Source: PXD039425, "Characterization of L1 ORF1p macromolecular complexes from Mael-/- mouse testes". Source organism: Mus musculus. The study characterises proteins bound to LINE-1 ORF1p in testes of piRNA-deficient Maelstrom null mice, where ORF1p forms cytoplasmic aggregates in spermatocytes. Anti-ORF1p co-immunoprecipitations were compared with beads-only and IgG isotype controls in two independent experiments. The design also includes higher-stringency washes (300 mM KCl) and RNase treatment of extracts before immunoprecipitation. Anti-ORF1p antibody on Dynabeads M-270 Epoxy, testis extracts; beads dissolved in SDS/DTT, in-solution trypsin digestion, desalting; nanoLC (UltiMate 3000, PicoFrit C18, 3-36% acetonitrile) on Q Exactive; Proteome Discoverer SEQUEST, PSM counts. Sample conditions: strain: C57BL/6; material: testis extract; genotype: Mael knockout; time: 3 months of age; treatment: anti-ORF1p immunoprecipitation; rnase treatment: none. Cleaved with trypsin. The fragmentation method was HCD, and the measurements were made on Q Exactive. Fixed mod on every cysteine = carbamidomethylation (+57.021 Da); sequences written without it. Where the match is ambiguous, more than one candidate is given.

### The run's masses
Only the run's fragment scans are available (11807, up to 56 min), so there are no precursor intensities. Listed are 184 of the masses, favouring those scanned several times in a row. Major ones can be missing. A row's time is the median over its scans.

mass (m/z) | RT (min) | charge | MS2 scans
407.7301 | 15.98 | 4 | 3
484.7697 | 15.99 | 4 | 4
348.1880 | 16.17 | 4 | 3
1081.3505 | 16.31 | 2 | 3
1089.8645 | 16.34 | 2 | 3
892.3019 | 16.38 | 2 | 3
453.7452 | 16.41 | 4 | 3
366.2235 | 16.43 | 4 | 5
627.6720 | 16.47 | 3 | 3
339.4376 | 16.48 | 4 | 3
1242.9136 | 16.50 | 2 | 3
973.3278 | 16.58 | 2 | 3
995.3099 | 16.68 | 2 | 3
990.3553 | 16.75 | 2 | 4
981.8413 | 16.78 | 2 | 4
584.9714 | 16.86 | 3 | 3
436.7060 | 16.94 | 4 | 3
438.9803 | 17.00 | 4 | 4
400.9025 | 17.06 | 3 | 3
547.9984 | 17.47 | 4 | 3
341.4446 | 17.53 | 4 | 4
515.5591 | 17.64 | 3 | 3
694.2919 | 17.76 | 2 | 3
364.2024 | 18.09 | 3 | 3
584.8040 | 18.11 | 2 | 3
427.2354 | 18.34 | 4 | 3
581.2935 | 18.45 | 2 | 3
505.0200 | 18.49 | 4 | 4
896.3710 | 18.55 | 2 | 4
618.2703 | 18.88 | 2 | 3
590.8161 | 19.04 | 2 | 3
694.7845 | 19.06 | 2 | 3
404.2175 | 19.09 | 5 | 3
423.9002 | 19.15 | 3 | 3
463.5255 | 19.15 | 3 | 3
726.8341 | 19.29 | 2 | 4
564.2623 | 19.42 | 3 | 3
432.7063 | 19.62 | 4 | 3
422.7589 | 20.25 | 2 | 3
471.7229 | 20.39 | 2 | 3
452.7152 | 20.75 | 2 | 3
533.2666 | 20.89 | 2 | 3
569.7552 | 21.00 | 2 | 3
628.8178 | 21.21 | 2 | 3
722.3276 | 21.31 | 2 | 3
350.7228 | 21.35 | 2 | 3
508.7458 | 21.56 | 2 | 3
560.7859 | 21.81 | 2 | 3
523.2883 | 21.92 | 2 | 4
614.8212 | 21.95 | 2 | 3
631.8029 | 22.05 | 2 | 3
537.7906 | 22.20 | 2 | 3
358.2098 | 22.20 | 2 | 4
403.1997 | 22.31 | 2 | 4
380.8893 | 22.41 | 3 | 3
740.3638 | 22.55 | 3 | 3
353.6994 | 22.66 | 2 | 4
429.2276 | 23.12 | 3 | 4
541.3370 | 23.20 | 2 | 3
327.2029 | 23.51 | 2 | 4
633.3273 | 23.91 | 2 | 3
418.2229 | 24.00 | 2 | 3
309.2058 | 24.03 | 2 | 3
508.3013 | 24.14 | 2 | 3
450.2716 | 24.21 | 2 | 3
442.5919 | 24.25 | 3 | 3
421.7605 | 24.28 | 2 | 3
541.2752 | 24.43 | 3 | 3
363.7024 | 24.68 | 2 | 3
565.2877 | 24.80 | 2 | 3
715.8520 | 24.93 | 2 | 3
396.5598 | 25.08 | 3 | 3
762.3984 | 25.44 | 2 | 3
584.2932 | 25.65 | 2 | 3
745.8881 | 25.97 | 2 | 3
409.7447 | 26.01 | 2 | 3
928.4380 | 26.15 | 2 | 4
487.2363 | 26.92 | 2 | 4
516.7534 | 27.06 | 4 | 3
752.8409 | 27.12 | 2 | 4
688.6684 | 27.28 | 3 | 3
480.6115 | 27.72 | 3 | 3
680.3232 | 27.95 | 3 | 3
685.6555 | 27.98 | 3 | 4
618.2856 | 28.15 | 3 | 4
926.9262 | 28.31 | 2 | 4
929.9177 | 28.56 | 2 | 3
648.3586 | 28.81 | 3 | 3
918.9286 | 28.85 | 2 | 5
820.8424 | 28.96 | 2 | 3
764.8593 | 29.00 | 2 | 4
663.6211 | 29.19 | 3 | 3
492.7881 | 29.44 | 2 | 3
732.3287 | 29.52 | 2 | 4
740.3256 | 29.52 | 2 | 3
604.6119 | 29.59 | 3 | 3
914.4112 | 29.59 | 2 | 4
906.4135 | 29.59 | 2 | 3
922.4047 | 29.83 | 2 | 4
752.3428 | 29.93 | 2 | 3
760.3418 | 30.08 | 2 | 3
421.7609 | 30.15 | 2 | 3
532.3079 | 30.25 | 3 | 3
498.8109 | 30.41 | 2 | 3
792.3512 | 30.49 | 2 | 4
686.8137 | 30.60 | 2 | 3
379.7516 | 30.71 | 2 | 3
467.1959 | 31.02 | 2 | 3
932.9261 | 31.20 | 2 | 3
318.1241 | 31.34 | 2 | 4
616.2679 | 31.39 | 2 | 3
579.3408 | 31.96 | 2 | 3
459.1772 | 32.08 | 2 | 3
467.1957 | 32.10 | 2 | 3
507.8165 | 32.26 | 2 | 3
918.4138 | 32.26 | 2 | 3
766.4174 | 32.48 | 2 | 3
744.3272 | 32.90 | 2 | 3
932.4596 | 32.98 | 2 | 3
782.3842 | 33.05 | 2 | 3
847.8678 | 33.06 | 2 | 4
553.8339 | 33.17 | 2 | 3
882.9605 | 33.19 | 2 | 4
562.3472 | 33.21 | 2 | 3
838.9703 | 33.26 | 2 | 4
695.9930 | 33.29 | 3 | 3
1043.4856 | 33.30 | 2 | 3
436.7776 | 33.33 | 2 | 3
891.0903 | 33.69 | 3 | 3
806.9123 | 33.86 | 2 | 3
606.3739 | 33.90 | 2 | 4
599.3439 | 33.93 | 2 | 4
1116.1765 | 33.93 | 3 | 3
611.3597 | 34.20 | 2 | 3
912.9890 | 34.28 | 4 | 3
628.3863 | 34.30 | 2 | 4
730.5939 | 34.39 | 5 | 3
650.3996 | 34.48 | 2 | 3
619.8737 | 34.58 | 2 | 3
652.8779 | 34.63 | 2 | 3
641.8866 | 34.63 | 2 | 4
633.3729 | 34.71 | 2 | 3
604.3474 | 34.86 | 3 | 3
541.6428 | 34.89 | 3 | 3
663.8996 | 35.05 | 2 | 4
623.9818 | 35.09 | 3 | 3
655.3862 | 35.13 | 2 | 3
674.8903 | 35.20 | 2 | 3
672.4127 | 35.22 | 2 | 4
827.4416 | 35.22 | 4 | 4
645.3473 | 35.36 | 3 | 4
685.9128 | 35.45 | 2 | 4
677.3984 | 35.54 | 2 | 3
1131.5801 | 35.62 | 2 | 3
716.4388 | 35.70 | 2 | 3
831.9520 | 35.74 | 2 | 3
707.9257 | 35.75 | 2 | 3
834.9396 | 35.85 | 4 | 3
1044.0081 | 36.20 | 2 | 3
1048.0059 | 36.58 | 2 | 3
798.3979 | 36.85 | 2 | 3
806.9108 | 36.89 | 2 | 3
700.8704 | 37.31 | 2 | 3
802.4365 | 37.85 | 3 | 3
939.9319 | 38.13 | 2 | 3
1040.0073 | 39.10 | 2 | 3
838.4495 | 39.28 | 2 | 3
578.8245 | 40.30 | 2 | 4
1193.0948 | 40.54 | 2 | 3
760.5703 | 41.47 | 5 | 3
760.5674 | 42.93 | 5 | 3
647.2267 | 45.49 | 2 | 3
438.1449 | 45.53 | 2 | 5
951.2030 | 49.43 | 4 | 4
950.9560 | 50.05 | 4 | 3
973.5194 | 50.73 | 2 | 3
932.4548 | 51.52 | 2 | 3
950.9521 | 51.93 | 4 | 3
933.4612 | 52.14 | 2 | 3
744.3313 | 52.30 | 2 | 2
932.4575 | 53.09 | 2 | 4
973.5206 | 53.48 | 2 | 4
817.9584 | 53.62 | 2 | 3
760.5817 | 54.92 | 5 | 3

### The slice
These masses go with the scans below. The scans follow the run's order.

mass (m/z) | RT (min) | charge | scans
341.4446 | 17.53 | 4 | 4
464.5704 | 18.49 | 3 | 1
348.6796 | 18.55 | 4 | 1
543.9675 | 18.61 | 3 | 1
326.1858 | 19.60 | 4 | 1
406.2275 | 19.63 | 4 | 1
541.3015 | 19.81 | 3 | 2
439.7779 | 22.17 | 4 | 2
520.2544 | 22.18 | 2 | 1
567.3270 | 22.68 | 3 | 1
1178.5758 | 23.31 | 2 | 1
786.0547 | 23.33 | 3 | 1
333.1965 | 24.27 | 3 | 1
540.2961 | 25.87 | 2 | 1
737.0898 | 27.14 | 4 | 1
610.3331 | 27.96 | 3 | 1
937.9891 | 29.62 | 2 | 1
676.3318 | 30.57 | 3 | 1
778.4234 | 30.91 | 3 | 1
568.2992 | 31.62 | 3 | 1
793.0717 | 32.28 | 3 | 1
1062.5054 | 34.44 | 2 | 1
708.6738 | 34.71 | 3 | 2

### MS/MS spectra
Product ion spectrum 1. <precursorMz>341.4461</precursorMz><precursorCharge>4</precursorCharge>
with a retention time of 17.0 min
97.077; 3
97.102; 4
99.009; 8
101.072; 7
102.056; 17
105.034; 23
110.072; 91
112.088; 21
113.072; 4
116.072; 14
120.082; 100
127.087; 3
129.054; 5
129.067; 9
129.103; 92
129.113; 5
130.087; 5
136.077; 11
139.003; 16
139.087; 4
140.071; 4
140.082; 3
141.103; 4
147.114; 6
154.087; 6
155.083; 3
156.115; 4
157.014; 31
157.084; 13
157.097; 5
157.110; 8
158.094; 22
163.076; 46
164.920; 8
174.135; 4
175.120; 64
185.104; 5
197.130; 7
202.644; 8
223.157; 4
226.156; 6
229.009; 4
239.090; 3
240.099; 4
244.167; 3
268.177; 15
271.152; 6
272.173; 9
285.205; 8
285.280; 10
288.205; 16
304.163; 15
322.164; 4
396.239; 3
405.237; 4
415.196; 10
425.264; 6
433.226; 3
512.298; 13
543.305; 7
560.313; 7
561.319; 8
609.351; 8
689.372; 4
Rank 1: KRHFNAPSHIR (prob. 0.99)
Identified fragments: y1 175.12 | y2 288.21 | y3 425.26 | y4 512.30 | y5 609.35 | b2 285.21 | y1-18 157.11 | y1-17 158.09 | b2-17 268.18 | b3-17 405.24 | immonium H 110.07 | immonium R-17 112.09 | immonium F 120.08 | immonium R 129.11

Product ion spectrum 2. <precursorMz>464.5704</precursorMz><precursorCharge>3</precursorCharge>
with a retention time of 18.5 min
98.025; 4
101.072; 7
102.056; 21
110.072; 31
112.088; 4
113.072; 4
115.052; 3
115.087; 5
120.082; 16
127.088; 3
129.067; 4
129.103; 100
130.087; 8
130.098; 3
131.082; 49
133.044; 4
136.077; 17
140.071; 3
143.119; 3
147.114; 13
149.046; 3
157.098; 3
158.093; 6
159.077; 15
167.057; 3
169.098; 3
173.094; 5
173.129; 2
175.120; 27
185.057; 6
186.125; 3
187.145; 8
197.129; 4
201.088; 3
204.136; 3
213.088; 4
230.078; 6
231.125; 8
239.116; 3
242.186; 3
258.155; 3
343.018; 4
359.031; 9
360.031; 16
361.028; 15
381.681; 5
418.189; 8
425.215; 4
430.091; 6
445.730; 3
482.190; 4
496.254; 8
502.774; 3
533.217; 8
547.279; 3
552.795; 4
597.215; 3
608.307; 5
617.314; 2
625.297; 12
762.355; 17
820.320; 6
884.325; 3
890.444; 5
Rank 1: SAETLKHEASYR (prob. 0.99)
Identified fragments: y1 175.12 | y3 425.22 | y4 496.25 | y5 625.30 | y6 762.36 | y6^2+ 381.68 | y7 890.44 | y7^2+ 445.73 | y9^2+ 552.80 | y10^2+ 617.31 | b2 159.08 | y1-17 158.09 | y10-18^2+ 608.31 | a2 131.08 | immonium E 102.06 | immonium H 110.07 | immonium R-17 112.09 | immonium Y 136.08

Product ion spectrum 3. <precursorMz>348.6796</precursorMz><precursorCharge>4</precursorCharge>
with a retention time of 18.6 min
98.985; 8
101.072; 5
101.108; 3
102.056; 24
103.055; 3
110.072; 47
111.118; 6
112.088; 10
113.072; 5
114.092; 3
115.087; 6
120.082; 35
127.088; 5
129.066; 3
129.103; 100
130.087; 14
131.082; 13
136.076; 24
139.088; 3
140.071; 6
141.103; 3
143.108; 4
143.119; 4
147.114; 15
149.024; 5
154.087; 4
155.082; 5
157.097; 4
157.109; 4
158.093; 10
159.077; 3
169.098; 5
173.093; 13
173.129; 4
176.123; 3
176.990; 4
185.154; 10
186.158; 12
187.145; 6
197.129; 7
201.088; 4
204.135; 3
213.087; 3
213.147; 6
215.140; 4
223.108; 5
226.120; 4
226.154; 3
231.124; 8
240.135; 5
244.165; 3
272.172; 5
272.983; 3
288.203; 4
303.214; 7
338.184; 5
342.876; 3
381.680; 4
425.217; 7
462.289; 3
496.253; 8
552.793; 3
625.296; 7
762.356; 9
The same neutral mass as scan 2, at another charge and at about the same time. The peaks in common include that scan's b2, y3, y4, y5, y6, y6^2+ and y9^2+.
Rank 1: SAETLKHEASYR (prob. 0.99)
Identified fragments: y2 338.18 | y3 425.22 | y4 496.25 | y5 625.30 | y6 762.36 | y6^2+ 381.68 | y9^2+ 552.79 | b2 159.08 | y1-18 157.11 | y1-17 158.09 | a2 131.08 | immonium K 101.11 | immonium E 102.06 | immonium H 110.07 | immonium R-17 112.09 | immonium Y 136.08

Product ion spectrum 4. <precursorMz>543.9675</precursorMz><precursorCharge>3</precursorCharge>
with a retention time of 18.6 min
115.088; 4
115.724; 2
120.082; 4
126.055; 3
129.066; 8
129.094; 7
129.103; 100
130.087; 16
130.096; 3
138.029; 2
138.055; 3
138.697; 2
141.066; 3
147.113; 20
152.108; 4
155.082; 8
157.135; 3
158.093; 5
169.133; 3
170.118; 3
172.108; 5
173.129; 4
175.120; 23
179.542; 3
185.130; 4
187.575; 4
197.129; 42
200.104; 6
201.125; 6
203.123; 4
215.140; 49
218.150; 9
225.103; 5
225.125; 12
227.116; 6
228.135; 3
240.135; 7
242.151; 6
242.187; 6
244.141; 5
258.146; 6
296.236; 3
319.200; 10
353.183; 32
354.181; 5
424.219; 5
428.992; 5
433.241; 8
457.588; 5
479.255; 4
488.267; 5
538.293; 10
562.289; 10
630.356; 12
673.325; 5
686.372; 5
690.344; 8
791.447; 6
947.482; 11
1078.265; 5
Rank 1: ELQALKEKQENTAK (prob. 0.99)
Identified fragments: y1 147.11 | y2 218.15 | y3 319.20 | y4 433.24 | y5 562.29 | y6 690.34 | y8 947.48 | y9^2+ 538.29 | y11^2+ 630.36 | y1-18 129.10 | y1-17 130.09 | y2-17 201.13 | y6-17 673.33 | b2-18 225.13 | b3-18 353.18 | b4-18 424.22 | a2 215.14

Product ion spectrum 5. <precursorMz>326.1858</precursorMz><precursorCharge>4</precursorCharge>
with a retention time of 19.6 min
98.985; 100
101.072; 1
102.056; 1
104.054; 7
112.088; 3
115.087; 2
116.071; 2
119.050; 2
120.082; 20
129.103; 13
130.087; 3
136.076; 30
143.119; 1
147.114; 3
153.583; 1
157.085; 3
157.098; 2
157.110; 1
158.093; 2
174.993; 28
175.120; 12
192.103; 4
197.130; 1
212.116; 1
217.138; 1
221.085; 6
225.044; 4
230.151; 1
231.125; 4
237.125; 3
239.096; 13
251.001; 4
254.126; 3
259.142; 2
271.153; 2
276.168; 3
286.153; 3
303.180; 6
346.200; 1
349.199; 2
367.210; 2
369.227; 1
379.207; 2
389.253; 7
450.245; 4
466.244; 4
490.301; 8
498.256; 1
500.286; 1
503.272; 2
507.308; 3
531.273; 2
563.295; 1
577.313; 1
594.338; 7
Rank 1: TKHMLPSGFRK (prob. 0.85) / something unlisted (prob. 0.15)
Identified fragments: y1 147.11 | y4 507.31 | y5 594.34 | y6^2+ 346.20 | b2 230.15 | b3 367.21 | b4 498.26 | y1-18 129.10 | y1-17 130.09 | y5-17 577.31 | b3-18 349.20 | immonium M 104.05 | immonium R-17 112.09 | immonium F 120.08

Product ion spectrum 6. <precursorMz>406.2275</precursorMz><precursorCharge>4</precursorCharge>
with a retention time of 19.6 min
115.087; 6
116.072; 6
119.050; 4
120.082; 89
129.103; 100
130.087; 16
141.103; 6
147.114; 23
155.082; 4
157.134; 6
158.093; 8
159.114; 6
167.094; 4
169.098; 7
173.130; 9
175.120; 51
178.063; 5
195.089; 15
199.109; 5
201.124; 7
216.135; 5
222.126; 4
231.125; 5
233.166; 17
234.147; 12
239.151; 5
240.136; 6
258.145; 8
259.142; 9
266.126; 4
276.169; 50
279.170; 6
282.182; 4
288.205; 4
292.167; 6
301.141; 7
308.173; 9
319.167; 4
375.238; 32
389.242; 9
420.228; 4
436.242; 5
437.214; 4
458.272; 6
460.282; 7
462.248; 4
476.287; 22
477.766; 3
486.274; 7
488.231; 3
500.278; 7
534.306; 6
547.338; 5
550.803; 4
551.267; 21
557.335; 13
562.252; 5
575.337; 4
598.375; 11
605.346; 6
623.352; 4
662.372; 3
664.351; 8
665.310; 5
Rank 1: YKQKHQSVFTVTR (prob. 0.99)
Identified fragments: y1 175.12 | y2 276.17 | y3 375.24 | y4 476.29 | y5 623.35 | b2 292.17 | b3 420.23 | b8^2+ 500.28 | y1-17 158.09 | y2-17 259.14 | y4-18 458.27 | y5-18 605.35 | immonium F 120.08

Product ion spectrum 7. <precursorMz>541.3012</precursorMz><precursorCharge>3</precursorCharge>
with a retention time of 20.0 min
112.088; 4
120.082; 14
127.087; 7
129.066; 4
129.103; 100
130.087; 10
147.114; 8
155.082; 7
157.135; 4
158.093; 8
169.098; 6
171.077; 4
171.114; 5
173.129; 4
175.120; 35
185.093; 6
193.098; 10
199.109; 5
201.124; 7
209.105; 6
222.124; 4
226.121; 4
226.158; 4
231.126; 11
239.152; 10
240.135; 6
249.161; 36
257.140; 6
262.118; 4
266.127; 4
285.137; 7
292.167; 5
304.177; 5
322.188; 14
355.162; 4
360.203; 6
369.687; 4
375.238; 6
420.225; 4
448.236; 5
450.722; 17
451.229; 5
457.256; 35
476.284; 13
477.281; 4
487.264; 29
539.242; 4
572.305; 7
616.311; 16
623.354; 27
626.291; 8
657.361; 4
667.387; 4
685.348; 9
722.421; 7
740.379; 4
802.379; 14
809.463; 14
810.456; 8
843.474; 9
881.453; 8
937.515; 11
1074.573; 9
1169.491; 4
Same neutral mass as scan 6, at another charge and at about the same time. The peaks in common include that scan's b2, b3, y1, y3, y4 and y5.
Rank 1: YKQKHQSVFTVTR (prob. 0.99)
Identified fragments: y1 175.12 | y3 375.24 | y4 476.28 | y5 623.35 | y6 722.42 | y7 809.46 | y8 937.52 | y9 1074.57 | b2 292.17 | b3 420.23 | y1-17 158.09 | y11-17^2+ 657.36 | immonium R-17 112.09 | immonium F 120.08

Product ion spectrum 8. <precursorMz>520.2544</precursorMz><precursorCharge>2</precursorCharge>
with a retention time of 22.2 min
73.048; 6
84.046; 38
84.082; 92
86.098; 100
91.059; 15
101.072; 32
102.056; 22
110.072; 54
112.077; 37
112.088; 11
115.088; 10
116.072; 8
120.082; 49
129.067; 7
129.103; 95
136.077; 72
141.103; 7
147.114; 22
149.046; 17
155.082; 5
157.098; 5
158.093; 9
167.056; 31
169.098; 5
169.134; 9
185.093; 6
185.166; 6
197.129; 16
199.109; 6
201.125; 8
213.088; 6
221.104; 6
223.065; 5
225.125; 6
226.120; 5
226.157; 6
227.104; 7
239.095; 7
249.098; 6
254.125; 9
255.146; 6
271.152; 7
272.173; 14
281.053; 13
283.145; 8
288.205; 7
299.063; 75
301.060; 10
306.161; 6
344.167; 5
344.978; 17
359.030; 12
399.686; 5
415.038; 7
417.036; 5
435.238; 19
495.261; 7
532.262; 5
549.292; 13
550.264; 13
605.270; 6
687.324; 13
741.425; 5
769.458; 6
Rank 1: (pyro)-QLQHDYPR (prob. 0.99)
Identified fragments: y2 272.17 | y3 435.24 | y4 550.26 | y5 687.32 | y5^2+ 344.17 | b2 225.13 | b5 605.27 | y1-17 158.09 | y2-17 255.15 | y6-17^2+ 399.69 | a1 84.05 | a2 197.13 | immonium L/I 86.10 | immonium Q 101.07 | immonium H 110.07 | immonium R-17 112.09 | immonium Y 136.08

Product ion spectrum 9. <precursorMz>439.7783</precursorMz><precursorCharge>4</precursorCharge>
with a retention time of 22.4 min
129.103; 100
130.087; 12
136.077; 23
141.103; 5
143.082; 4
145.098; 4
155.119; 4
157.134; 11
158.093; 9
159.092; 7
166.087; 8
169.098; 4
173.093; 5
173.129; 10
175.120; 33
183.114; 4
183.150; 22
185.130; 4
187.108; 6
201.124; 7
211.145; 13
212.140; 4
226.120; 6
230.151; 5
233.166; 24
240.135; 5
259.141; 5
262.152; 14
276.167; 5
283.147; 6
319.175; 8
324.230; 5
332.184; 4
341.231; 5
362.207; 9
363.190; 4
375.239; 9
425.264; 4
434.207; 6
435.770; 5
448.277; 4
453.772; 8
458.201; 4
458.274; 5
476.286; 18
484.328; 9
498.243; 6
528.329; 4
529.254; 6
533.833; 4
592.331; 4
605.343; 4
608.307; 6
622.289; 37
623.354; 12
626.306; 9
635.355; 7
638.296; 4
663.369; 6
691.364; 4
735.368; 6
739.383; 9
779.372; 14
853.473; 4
Rank 1: RIAPRPASGPIRPIVR (prob. 0.90)
Identified fragments: y1 175.12 | y4 484.33 | b3 341.23 | b8^2+ 425.26 | b9^2+ 453.77 | y1-17 158.09

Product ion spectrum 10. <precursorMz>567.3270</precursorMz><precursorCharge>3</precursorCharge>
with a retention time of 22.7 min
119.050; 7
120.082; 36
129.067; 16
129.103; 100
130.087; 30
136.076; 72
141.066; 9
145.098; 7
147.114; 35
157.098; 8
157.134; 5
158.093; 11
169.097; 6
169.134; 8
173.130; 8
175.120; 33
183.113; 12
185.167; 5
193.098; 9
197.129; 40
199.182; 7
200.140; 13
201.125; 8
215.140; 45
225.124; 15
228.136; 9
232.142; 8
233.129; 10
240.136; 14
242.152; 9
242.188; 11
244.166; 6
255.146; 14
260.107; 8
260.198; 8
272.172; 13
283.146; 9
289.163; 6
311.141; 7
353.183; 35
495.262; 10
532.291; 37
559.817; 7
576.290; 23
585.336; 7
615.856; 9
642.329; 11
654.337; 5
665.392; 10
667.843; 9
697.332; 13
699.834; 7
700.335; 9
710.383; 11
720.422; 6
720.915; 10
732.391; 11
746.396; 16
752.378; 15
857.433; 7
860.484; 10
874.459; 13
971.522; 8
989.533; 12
Rank 1: ELQVLKEKQENTIK (prob. 0.99)
Identified fragments: y1 147.11 | y2 260.20 | y6 732.39 | y7 860.48 | y8 989.53 | y8^2+ 495.26 | y10^2+ 615.86 | y11^2+ 665.39 | y1-18 129.10 | y1-17 130.09 | y2-18 242.19 | y8-18 971.52 | y12-18^2+ 720.42 | y12-17^2+ 720.92 | b2-18 225.12 | b3-18 353.18 | a2 215.14

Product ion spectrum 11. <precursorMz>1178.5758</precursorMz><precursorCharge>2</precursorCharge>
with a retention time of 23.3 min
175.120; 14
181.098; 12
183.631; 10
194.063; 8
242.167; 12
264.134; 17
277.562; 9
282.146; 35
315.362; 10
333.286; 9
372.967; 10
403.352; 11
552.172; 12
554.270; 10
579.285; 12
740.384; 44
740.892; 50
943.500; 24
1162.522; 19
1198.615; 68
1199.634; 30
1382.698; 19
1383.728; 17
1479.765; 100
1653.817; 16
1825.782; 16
Rank 1: AAPTTSSSSSPPSPASPTSLNQGAR (prob. 0.90)
Identified fragments: y1 175.12 | y9 943.50 | y12 1198.62 | y14 1382.70 | y15 1479.77 | y15^2+ 740.38 | y17 1653.82 | internal SPP-18 264.13 | internal SPP 282.15 | y15^2+ M+1 740.89

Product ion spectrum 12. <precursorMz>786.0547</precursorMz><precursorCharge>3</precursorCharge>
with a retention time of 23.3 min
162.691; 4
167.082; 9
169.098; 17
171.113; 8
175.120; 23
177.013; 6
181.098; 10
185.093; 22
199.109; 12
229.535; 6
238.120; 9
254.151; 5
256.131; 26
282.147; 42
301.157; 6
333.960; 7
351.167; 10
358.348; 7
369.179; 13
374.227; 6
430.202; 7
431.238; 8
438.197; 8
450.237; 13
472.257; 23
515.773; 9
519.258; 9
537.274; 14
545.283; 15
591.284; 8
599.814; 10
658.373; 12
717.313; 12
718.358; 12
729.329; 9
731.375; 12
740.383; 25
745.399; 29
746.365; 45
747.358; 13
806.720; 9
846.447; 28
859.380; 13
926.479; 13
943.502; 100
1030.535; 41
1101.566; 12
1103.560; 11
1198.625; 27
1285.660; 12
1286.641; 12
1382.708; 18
Same neutral mass as scan 11, in a different charge state and at about the same time. Recurring here: scan 11's y1, y9, y12, y14 and y15^2+.
Rank 1: AAPTTSSSSSPPSPASPTSLNQGAR (prob. 0.99)
Identified fragments: y1 175.12 | y4 431.24 | y5 545.28 | y6 658.37 | y7 745.40 | y8 846.45 | y9 943.50 | y9^2+ 472.26 | y10 1030.54 | y10^2+ 515.77 | y11 1101.57 | y12 1198.63 | y12^2+ 599.81 | y13 1285.66 | y14 1382.71 | y15^2+ 740.38 | y9-17 926.48 | y15-18^2+ 731.38 | b10-18 859.38 | internal SP-18 167.08 | internal AP 169.10 | internal PT-28 171.11 | internal PT-18 181.10 | internal SP 185.09 | internal PT 199.11 | internal SPA-18 238.12 | internal SPA 256.13 | internal SPP 282.15 | internal SSPP 369.18 | internal PPSPA 450.24 | internal PPSPAS 537.27

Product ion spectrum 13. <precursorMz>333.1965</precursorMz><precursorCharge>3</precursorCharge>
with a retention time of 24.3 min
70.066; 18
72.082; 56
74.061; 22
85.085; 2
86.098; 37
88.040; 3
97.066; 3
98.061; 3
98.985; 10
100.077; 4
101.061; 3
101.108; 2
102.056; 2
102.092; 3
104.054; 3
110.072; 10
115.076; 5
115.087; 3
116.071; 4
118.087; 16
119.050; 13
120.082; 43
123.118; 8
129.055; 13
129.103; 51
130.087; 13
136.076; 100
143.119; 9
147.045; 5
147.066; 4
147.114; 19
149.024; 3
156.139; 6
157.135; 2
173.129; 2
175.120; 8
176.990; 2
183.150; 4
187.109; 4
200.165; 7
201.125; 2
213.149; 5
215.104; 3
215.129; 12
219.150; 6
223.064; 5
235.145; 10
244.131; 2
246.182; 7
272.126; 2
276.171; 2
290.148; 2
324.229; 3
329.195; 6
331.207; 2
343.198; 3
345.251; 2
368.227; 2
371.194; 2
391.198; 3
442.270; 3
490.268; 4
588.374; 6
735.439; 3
Rank 1: YVFKDVVK (prob. 0.95)
Identified fragments: y1 147.11 | y1^2+ 74.06 | y2 246.18 | y3 345.25 | y3^2+ 173.13 | y5 588.37 | y6 735.44 | y6^2+ 368.23 | y1-18 129.10 | y1-17 130.09 | y4-18 442.27 | a2 235.15 | internal DV-28 187.11 | internal DV 215.10 | internal KD 244.13 | internal FK 276.17 | internal KDV 343.20 | internal FKD 391.20 | internal VFKD 490.27 | immonium V 72.08 | immonium D 88.04 | immonium K 101.11 | immonium F 120.08 | immonium Y 136.08

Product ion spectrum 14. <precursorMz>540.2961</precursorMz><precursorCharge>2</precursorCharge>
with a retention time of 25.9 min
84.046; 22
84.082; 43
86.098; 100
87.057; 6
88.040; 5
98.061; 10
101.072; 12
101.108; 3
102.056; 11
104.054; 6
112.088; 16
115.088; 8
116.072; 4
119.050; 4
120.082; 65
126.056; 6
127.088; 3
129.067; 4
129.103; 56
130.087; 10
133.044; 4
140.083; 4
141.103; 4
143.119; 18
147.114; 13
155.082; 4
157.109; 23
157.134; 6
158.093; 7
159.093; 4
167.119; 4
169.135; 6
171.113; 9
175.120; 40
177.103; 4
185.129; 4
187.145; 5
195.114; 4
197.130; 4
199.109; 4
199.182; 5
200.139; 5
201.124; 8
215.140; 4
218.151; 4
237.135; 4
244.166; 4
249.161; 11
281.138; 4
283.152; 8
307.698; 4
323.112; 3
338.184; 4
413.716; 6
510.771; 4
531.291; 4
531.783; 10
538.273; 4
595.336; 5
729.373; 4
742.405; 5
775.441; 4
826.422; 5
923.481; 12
Rank 1: RPPPFFYR (prob. 0.99)
Identified fragments: y1 175.12 | y2 338.18 | y5 729.37 | y6 826.42 | y6^2+ 413.72 | y7 923.48 | b5 595.34 | b6 742.41 | y1-18 157.11 | y1-17 158.09 | b2-17 237.14 | parent-18^2+ 531.29 | parent-17^2+ 531.78 | immonium R-17 112.09 | immonium F 120.08

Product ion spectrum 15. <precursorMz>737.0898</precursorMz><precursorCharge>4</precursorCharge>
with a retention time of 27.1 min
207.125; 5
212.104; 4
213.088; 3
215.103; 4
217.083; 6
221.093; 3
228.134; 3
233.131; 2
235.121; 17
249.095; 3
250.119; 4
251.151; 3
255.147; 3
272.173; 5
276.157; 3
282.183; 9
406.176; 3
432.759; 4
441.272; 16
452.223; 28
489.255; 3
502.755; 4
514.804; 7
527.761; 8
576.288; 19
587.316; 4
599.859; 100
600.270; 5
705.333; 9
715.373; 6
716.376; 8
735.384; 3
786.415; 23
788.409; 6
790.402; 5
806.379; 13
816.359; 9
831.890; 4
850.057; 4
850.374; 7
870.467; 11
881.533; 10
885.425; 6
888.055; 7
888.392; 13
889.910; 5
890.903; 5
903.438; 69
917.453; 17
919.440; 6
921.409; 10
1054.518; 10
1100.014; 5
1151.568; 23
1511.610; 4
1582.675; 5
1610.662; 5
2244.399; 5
Rank 1: ALVDTSCSSNRDCGASLPHMAQEVSPR (prob. 0.90)
Identified fragments: y2 272.17 | y5 587.32 | y6 715.37 | y7 786.42 | y8 917.45 | y9 1054.52 | y9^2+ 527.76 | y10 1151.57 | y10^2+ 576.29 | y20^2+ 1100.01 | y24^3+ 888.06 | b9 921.41 | y2-17 255.15 | b8-18 816.36 | y24^3+ M+1 888.39

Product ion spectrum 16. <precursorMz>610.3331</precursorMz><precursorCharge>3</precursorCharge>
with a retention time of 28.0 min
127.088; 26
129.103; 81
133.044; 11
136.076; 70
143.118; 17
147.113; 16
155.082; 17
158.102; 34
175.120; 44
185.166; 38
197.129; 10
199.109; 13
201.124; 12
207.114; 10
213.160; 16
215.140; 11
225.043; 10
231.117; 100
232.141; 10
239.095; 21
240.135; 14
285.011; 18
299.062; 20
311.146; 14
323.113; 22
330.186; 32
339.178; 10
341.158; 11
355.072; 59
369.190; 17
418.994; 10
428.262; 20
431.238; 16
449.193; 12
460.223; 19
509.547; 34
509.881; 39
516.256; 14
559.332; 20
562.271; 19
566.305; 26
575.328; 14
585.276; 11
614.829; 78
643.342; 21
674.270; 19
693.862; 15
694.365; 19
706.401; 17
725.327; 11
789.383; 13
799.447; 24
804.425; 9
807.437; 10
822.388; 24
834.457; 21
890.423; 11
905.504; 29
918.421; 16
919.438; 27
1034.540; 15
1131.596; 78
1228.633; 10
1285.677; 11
Rank 1: MVVITGPPEAQFKAQGR (prob. 0.99)
Identified fragments: y1 175.12 | y2 232.14 | y4 431.24 | y5 559.33 | y6 706.40 | y7 834.46 | y8 905.50 | y9 1034.54 | y10 1131.60 | y10^2+ 566.31 | y11 1228.63 | y11^2+ 614.83 | y12 1285.68 | y12^2+ 643.34 | y13^2+ 693.86 | b2 231.12 | b3 330.19 | y13^2+ M+1 694.37

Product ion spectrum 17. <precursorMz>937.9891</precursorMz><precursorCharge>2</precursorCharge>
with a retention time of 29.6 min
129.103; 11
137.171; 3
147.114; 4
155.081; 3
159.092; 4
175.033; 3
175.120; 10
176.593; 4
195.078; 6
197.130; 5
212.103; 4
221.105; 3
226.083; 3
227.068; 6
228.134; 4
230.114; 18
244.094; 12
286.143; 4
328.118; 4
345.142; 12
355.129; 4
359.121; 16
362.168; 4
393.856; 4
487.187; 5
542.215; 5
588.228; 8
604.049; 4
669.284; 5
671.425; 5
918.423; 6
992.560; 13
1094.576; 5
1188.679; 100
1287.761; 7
Rank 1: TQDQDVPVTGYGQVVLR (prob. 0.90)
Identified fragments: y1 175.12 | y6 671.43 | y9 992.56 | y11 1188.68 | y12 1287.76 | b2 230.11 | b3 345.14 | b5 588.23 | b2-18 212.10 | b3-17 328.12 | b6-18 669.28 | internal VP 197.13 | internal QV 228.13 | internal QD 244.09 | internal DQD 359.12

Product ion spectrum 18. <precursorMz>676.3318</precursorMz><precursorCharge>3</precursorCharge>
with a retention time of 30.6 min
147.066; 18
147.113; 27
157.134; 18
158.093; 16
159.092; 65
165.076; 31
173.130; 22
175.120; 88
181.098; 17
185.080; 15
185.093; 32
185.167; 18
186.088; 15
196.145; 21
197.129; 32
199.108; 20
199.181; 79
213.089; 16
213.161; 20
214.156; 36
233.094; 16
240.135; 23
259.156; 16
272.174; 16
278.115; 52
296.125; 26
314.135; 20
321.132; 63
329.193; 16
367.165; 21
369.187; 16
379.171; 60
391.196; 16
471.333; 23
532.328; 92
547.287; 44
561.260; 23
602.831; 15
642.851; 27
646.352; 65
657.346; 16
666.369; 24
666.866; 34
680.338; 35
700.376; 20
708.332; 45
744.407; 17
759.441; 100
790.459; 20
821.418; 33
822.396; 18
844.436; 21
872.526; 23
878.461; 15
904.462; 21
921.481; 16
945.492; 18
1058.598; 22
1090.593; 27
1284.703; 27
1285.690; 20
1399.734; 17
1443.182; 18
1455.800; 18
Rank 1: DPTANEDPEWILVEKDR (prob. 0.99)
Identified fragments: y1 175.12 | y4 547.29 | y5 646.35 | y6 759.44 | y7 872.53 | y8 1058.60 | y10 1284.70 | y10^2+ 642.85 | y11 1399.73 | y11^2+ 700.38 | b2 213.09 | b3 314.14 | y1-17 158.09 | b3-18 296.13 | b4-18 367.17 | a2 185.09 | immonium W 159.09

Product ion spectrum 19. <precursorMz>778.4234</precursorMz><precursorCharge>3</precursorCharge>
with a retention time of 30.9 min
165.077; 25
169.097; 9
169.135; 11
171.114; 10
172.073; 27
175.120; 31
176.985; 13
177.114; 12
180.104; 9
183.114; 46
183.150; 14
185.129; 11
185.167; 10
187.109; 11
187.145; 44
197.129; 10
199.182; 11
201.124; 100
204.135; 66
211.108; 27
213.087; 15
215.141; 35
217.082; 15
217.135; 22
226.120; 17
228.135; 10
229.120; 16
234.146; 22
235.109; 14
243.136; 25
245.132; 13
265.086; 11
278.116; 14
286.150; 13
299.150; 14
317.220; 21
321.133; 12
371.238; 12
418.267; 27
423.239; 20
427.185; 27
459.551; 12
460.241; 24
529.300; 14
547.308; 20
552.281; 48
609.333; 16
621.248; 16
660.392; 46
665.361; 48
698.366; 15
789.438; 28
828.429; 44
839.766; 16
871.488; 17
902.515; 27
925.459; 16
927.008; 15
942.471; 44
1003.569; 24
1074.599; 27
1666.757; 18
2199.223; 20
Rank 1: EVDTIKKTQSEATLEIETLGK (prob. 0.99)
Identified fragments: y2 204.14 | y3 317.22 | y4 418.27 | y5 547.31 | y6 660.39 | y7 789.44 | y8 902.52 | y9 1003.57 | y10 1074.60 | b2 229.12 | y2-17 187.11 | y5-18 529.30 | b2-18 211.11 | b4-18 427.19 | b15-18^2+ 828.43 | a2 201.12

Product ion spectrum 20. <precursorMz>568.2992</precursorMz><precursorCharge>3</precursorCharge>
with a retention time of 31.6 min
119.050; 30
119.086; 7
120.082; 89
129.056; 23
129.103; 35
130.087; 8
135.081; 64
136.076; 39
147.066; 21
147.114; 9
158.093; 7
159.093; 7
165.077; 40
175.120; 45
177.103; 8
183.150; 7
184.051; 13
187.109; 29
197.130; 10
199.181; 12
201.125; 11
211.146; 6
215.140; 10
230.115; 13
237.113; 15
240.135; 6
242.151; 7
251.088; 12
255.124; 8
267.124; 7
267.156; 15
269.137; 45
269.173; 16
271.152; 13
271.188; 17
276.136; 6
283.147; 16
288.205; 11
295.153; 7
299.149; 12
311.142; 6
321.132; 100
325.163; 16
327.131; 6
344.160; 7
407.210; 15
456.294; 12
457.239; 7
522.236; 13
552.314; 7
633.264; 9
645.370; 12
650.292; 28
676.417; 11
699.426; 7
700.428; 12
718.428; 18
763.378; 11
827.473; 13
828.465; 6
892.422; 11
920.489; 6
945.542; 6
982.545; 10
Rank 1: ILTQNIQEIQDTMR (prob. 0.90)
Identified fragments: y1 175.12 | y3 407.21 | y4 522.24 | y5 650.29 | y6 763.38 | y7 892.42 | y1-17 158.09 | y5-17 633.26 | b5-18 552.31 | a2 199.18

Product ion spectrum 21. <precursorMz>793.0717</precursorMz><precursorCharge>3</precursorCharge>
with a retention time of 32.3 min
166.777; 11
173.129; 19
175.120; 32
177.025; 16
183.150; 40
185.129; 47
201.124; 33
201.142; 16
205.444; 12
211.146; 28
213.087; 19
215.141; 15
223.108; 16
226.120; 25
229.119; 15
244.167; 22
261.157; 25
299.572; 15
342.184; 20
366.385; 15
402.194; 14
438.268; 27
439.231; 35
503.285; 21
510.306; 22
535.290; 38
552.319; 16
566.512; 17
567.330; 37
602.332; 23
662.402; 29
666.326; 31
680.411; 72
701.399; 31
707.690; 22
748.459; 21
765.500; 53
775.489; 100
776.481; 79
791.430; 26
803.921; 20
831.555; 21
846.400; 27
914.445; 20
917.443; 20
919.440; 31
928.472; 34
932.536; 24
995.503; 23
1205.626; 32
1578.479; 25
Rank 1: LASYLDKVQALEEANNDLENK (prob. 0.90)
Identified fragments: y2 261.16 | y4 503.29 | y7 846.40 | y8 917.44 | b2 185.13 | b7 791.43 | a3 244.17

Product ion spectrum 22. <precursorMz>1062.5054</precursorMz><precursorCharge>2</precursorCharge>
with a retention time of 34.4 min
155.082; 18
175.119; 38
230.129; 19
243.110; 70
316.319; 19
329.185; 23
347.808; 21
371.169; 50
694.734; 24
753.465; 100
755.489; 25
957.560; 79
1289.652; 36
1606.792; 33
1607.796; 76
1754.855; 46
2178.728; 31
Rank 1: NQQFGPYCGDGFPGPLTIR (prob. 0.90)
Identified fragments: y1 175.12 | y7 753.47 | y9 957.56 | y12 1289.65 | y15 1606.79 | b2 243.11 | b3 371.17 | internal GP 155.08

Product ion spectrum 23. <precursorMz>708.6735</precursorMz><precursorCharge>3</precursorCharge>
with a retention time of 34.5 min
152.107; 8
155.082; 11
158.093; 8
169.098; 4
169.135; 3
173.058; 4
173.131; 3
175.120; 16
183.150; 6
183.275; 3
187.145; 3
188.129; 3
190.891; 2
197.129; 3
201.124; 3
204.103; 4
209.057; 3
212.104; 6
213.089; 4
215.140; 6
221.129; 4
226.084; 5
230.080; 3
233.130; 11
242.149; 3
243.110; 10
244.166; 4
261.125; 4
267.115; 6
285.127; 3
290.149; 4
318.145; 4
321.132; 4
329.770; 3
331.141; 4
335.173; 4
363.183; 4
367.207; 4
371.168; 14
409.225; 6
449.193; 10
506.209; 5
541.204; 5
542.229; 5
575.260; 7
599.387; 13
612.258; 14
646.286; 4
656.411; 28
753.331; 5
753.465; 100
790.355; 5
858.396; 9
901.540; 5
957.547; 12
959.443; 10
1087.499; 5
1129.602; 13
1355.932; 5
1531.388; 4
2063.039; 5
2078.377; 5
The same neutral mass as scan 22, in a different charge state and at about the same time. Recurring here: that scan's b2, b3, y1, y7 and y9.
Rank 1: NQQFGPYCGDGFPGPLTIR (prob. 0.99)
Identified fragments: y1 175.12 | y5 599.39 | y6 656.41 | y7 753.47 | y9 957.55 | y11 1129.60 | b2 243.11 | b3 371.17 | b5 575.26 | y1-17 158.09 | b2-17 226.08 | internal GP 155.08 | internal GD 173.06 | internal LT-28 187.15 | internal LT-18 197.13 | internal LT 215.14 | internal GDG 230.08 | internal PY-28 233.13 | internal PY 261.13 | internal GPY 318.15

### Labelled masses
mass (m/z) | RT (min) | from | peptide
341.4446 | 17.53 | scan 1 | KRHFNAPSHIR
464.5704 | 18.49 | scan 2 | SAETLKHEASYR
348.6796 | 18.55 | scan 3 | SAETLKHEASYR
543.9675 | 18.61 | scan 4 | ELQALKEKQENTAK
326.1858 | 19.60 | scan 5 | TKHMLPSGFRK
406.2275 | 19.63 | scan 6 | YKQKHQSVFTVTR
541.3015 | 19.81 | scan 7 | YKQKHQSVFTVTR
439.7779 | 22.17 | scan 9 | RIAPRPASGPIRPIVR
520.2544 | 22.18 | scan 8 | (pyro)-QLQHDYPR
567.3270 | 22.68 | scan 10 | ELQVLKEKQENTIK
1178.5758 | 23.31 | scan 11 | AAPTTSSSSSPPSPASPTSLNQGAR
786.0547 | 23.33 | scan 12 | AAPTTSSSSSPPSPASPTSLNQGAR
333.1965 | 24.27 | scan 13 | YVFKDVVK
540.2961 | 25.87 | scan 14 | RPPPFFYR
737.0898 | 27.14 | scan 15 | ALVDTSCSSNRDCGASLPHMAQEVSPR
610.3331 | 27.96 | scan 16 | MVVITGPPEAQFKAQGR
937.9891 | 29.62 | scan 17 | TQDQDVPVTGYGQVVLR
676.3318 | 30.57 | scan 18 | DPTANEDPEWILVEKDR
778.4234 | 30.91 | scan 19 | EVDTIKKTQSEATLEIETLGK
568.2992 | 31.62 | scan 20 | ILTQNIQEIQDTMR
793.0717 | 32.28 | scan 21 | LASYLDKVQALEEANNDLENK
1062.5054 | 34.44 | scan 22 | NQQFGPYCGDGFPGPLTIR
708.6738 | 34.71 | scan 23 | NQQFGPYCGDGFPGPLTIR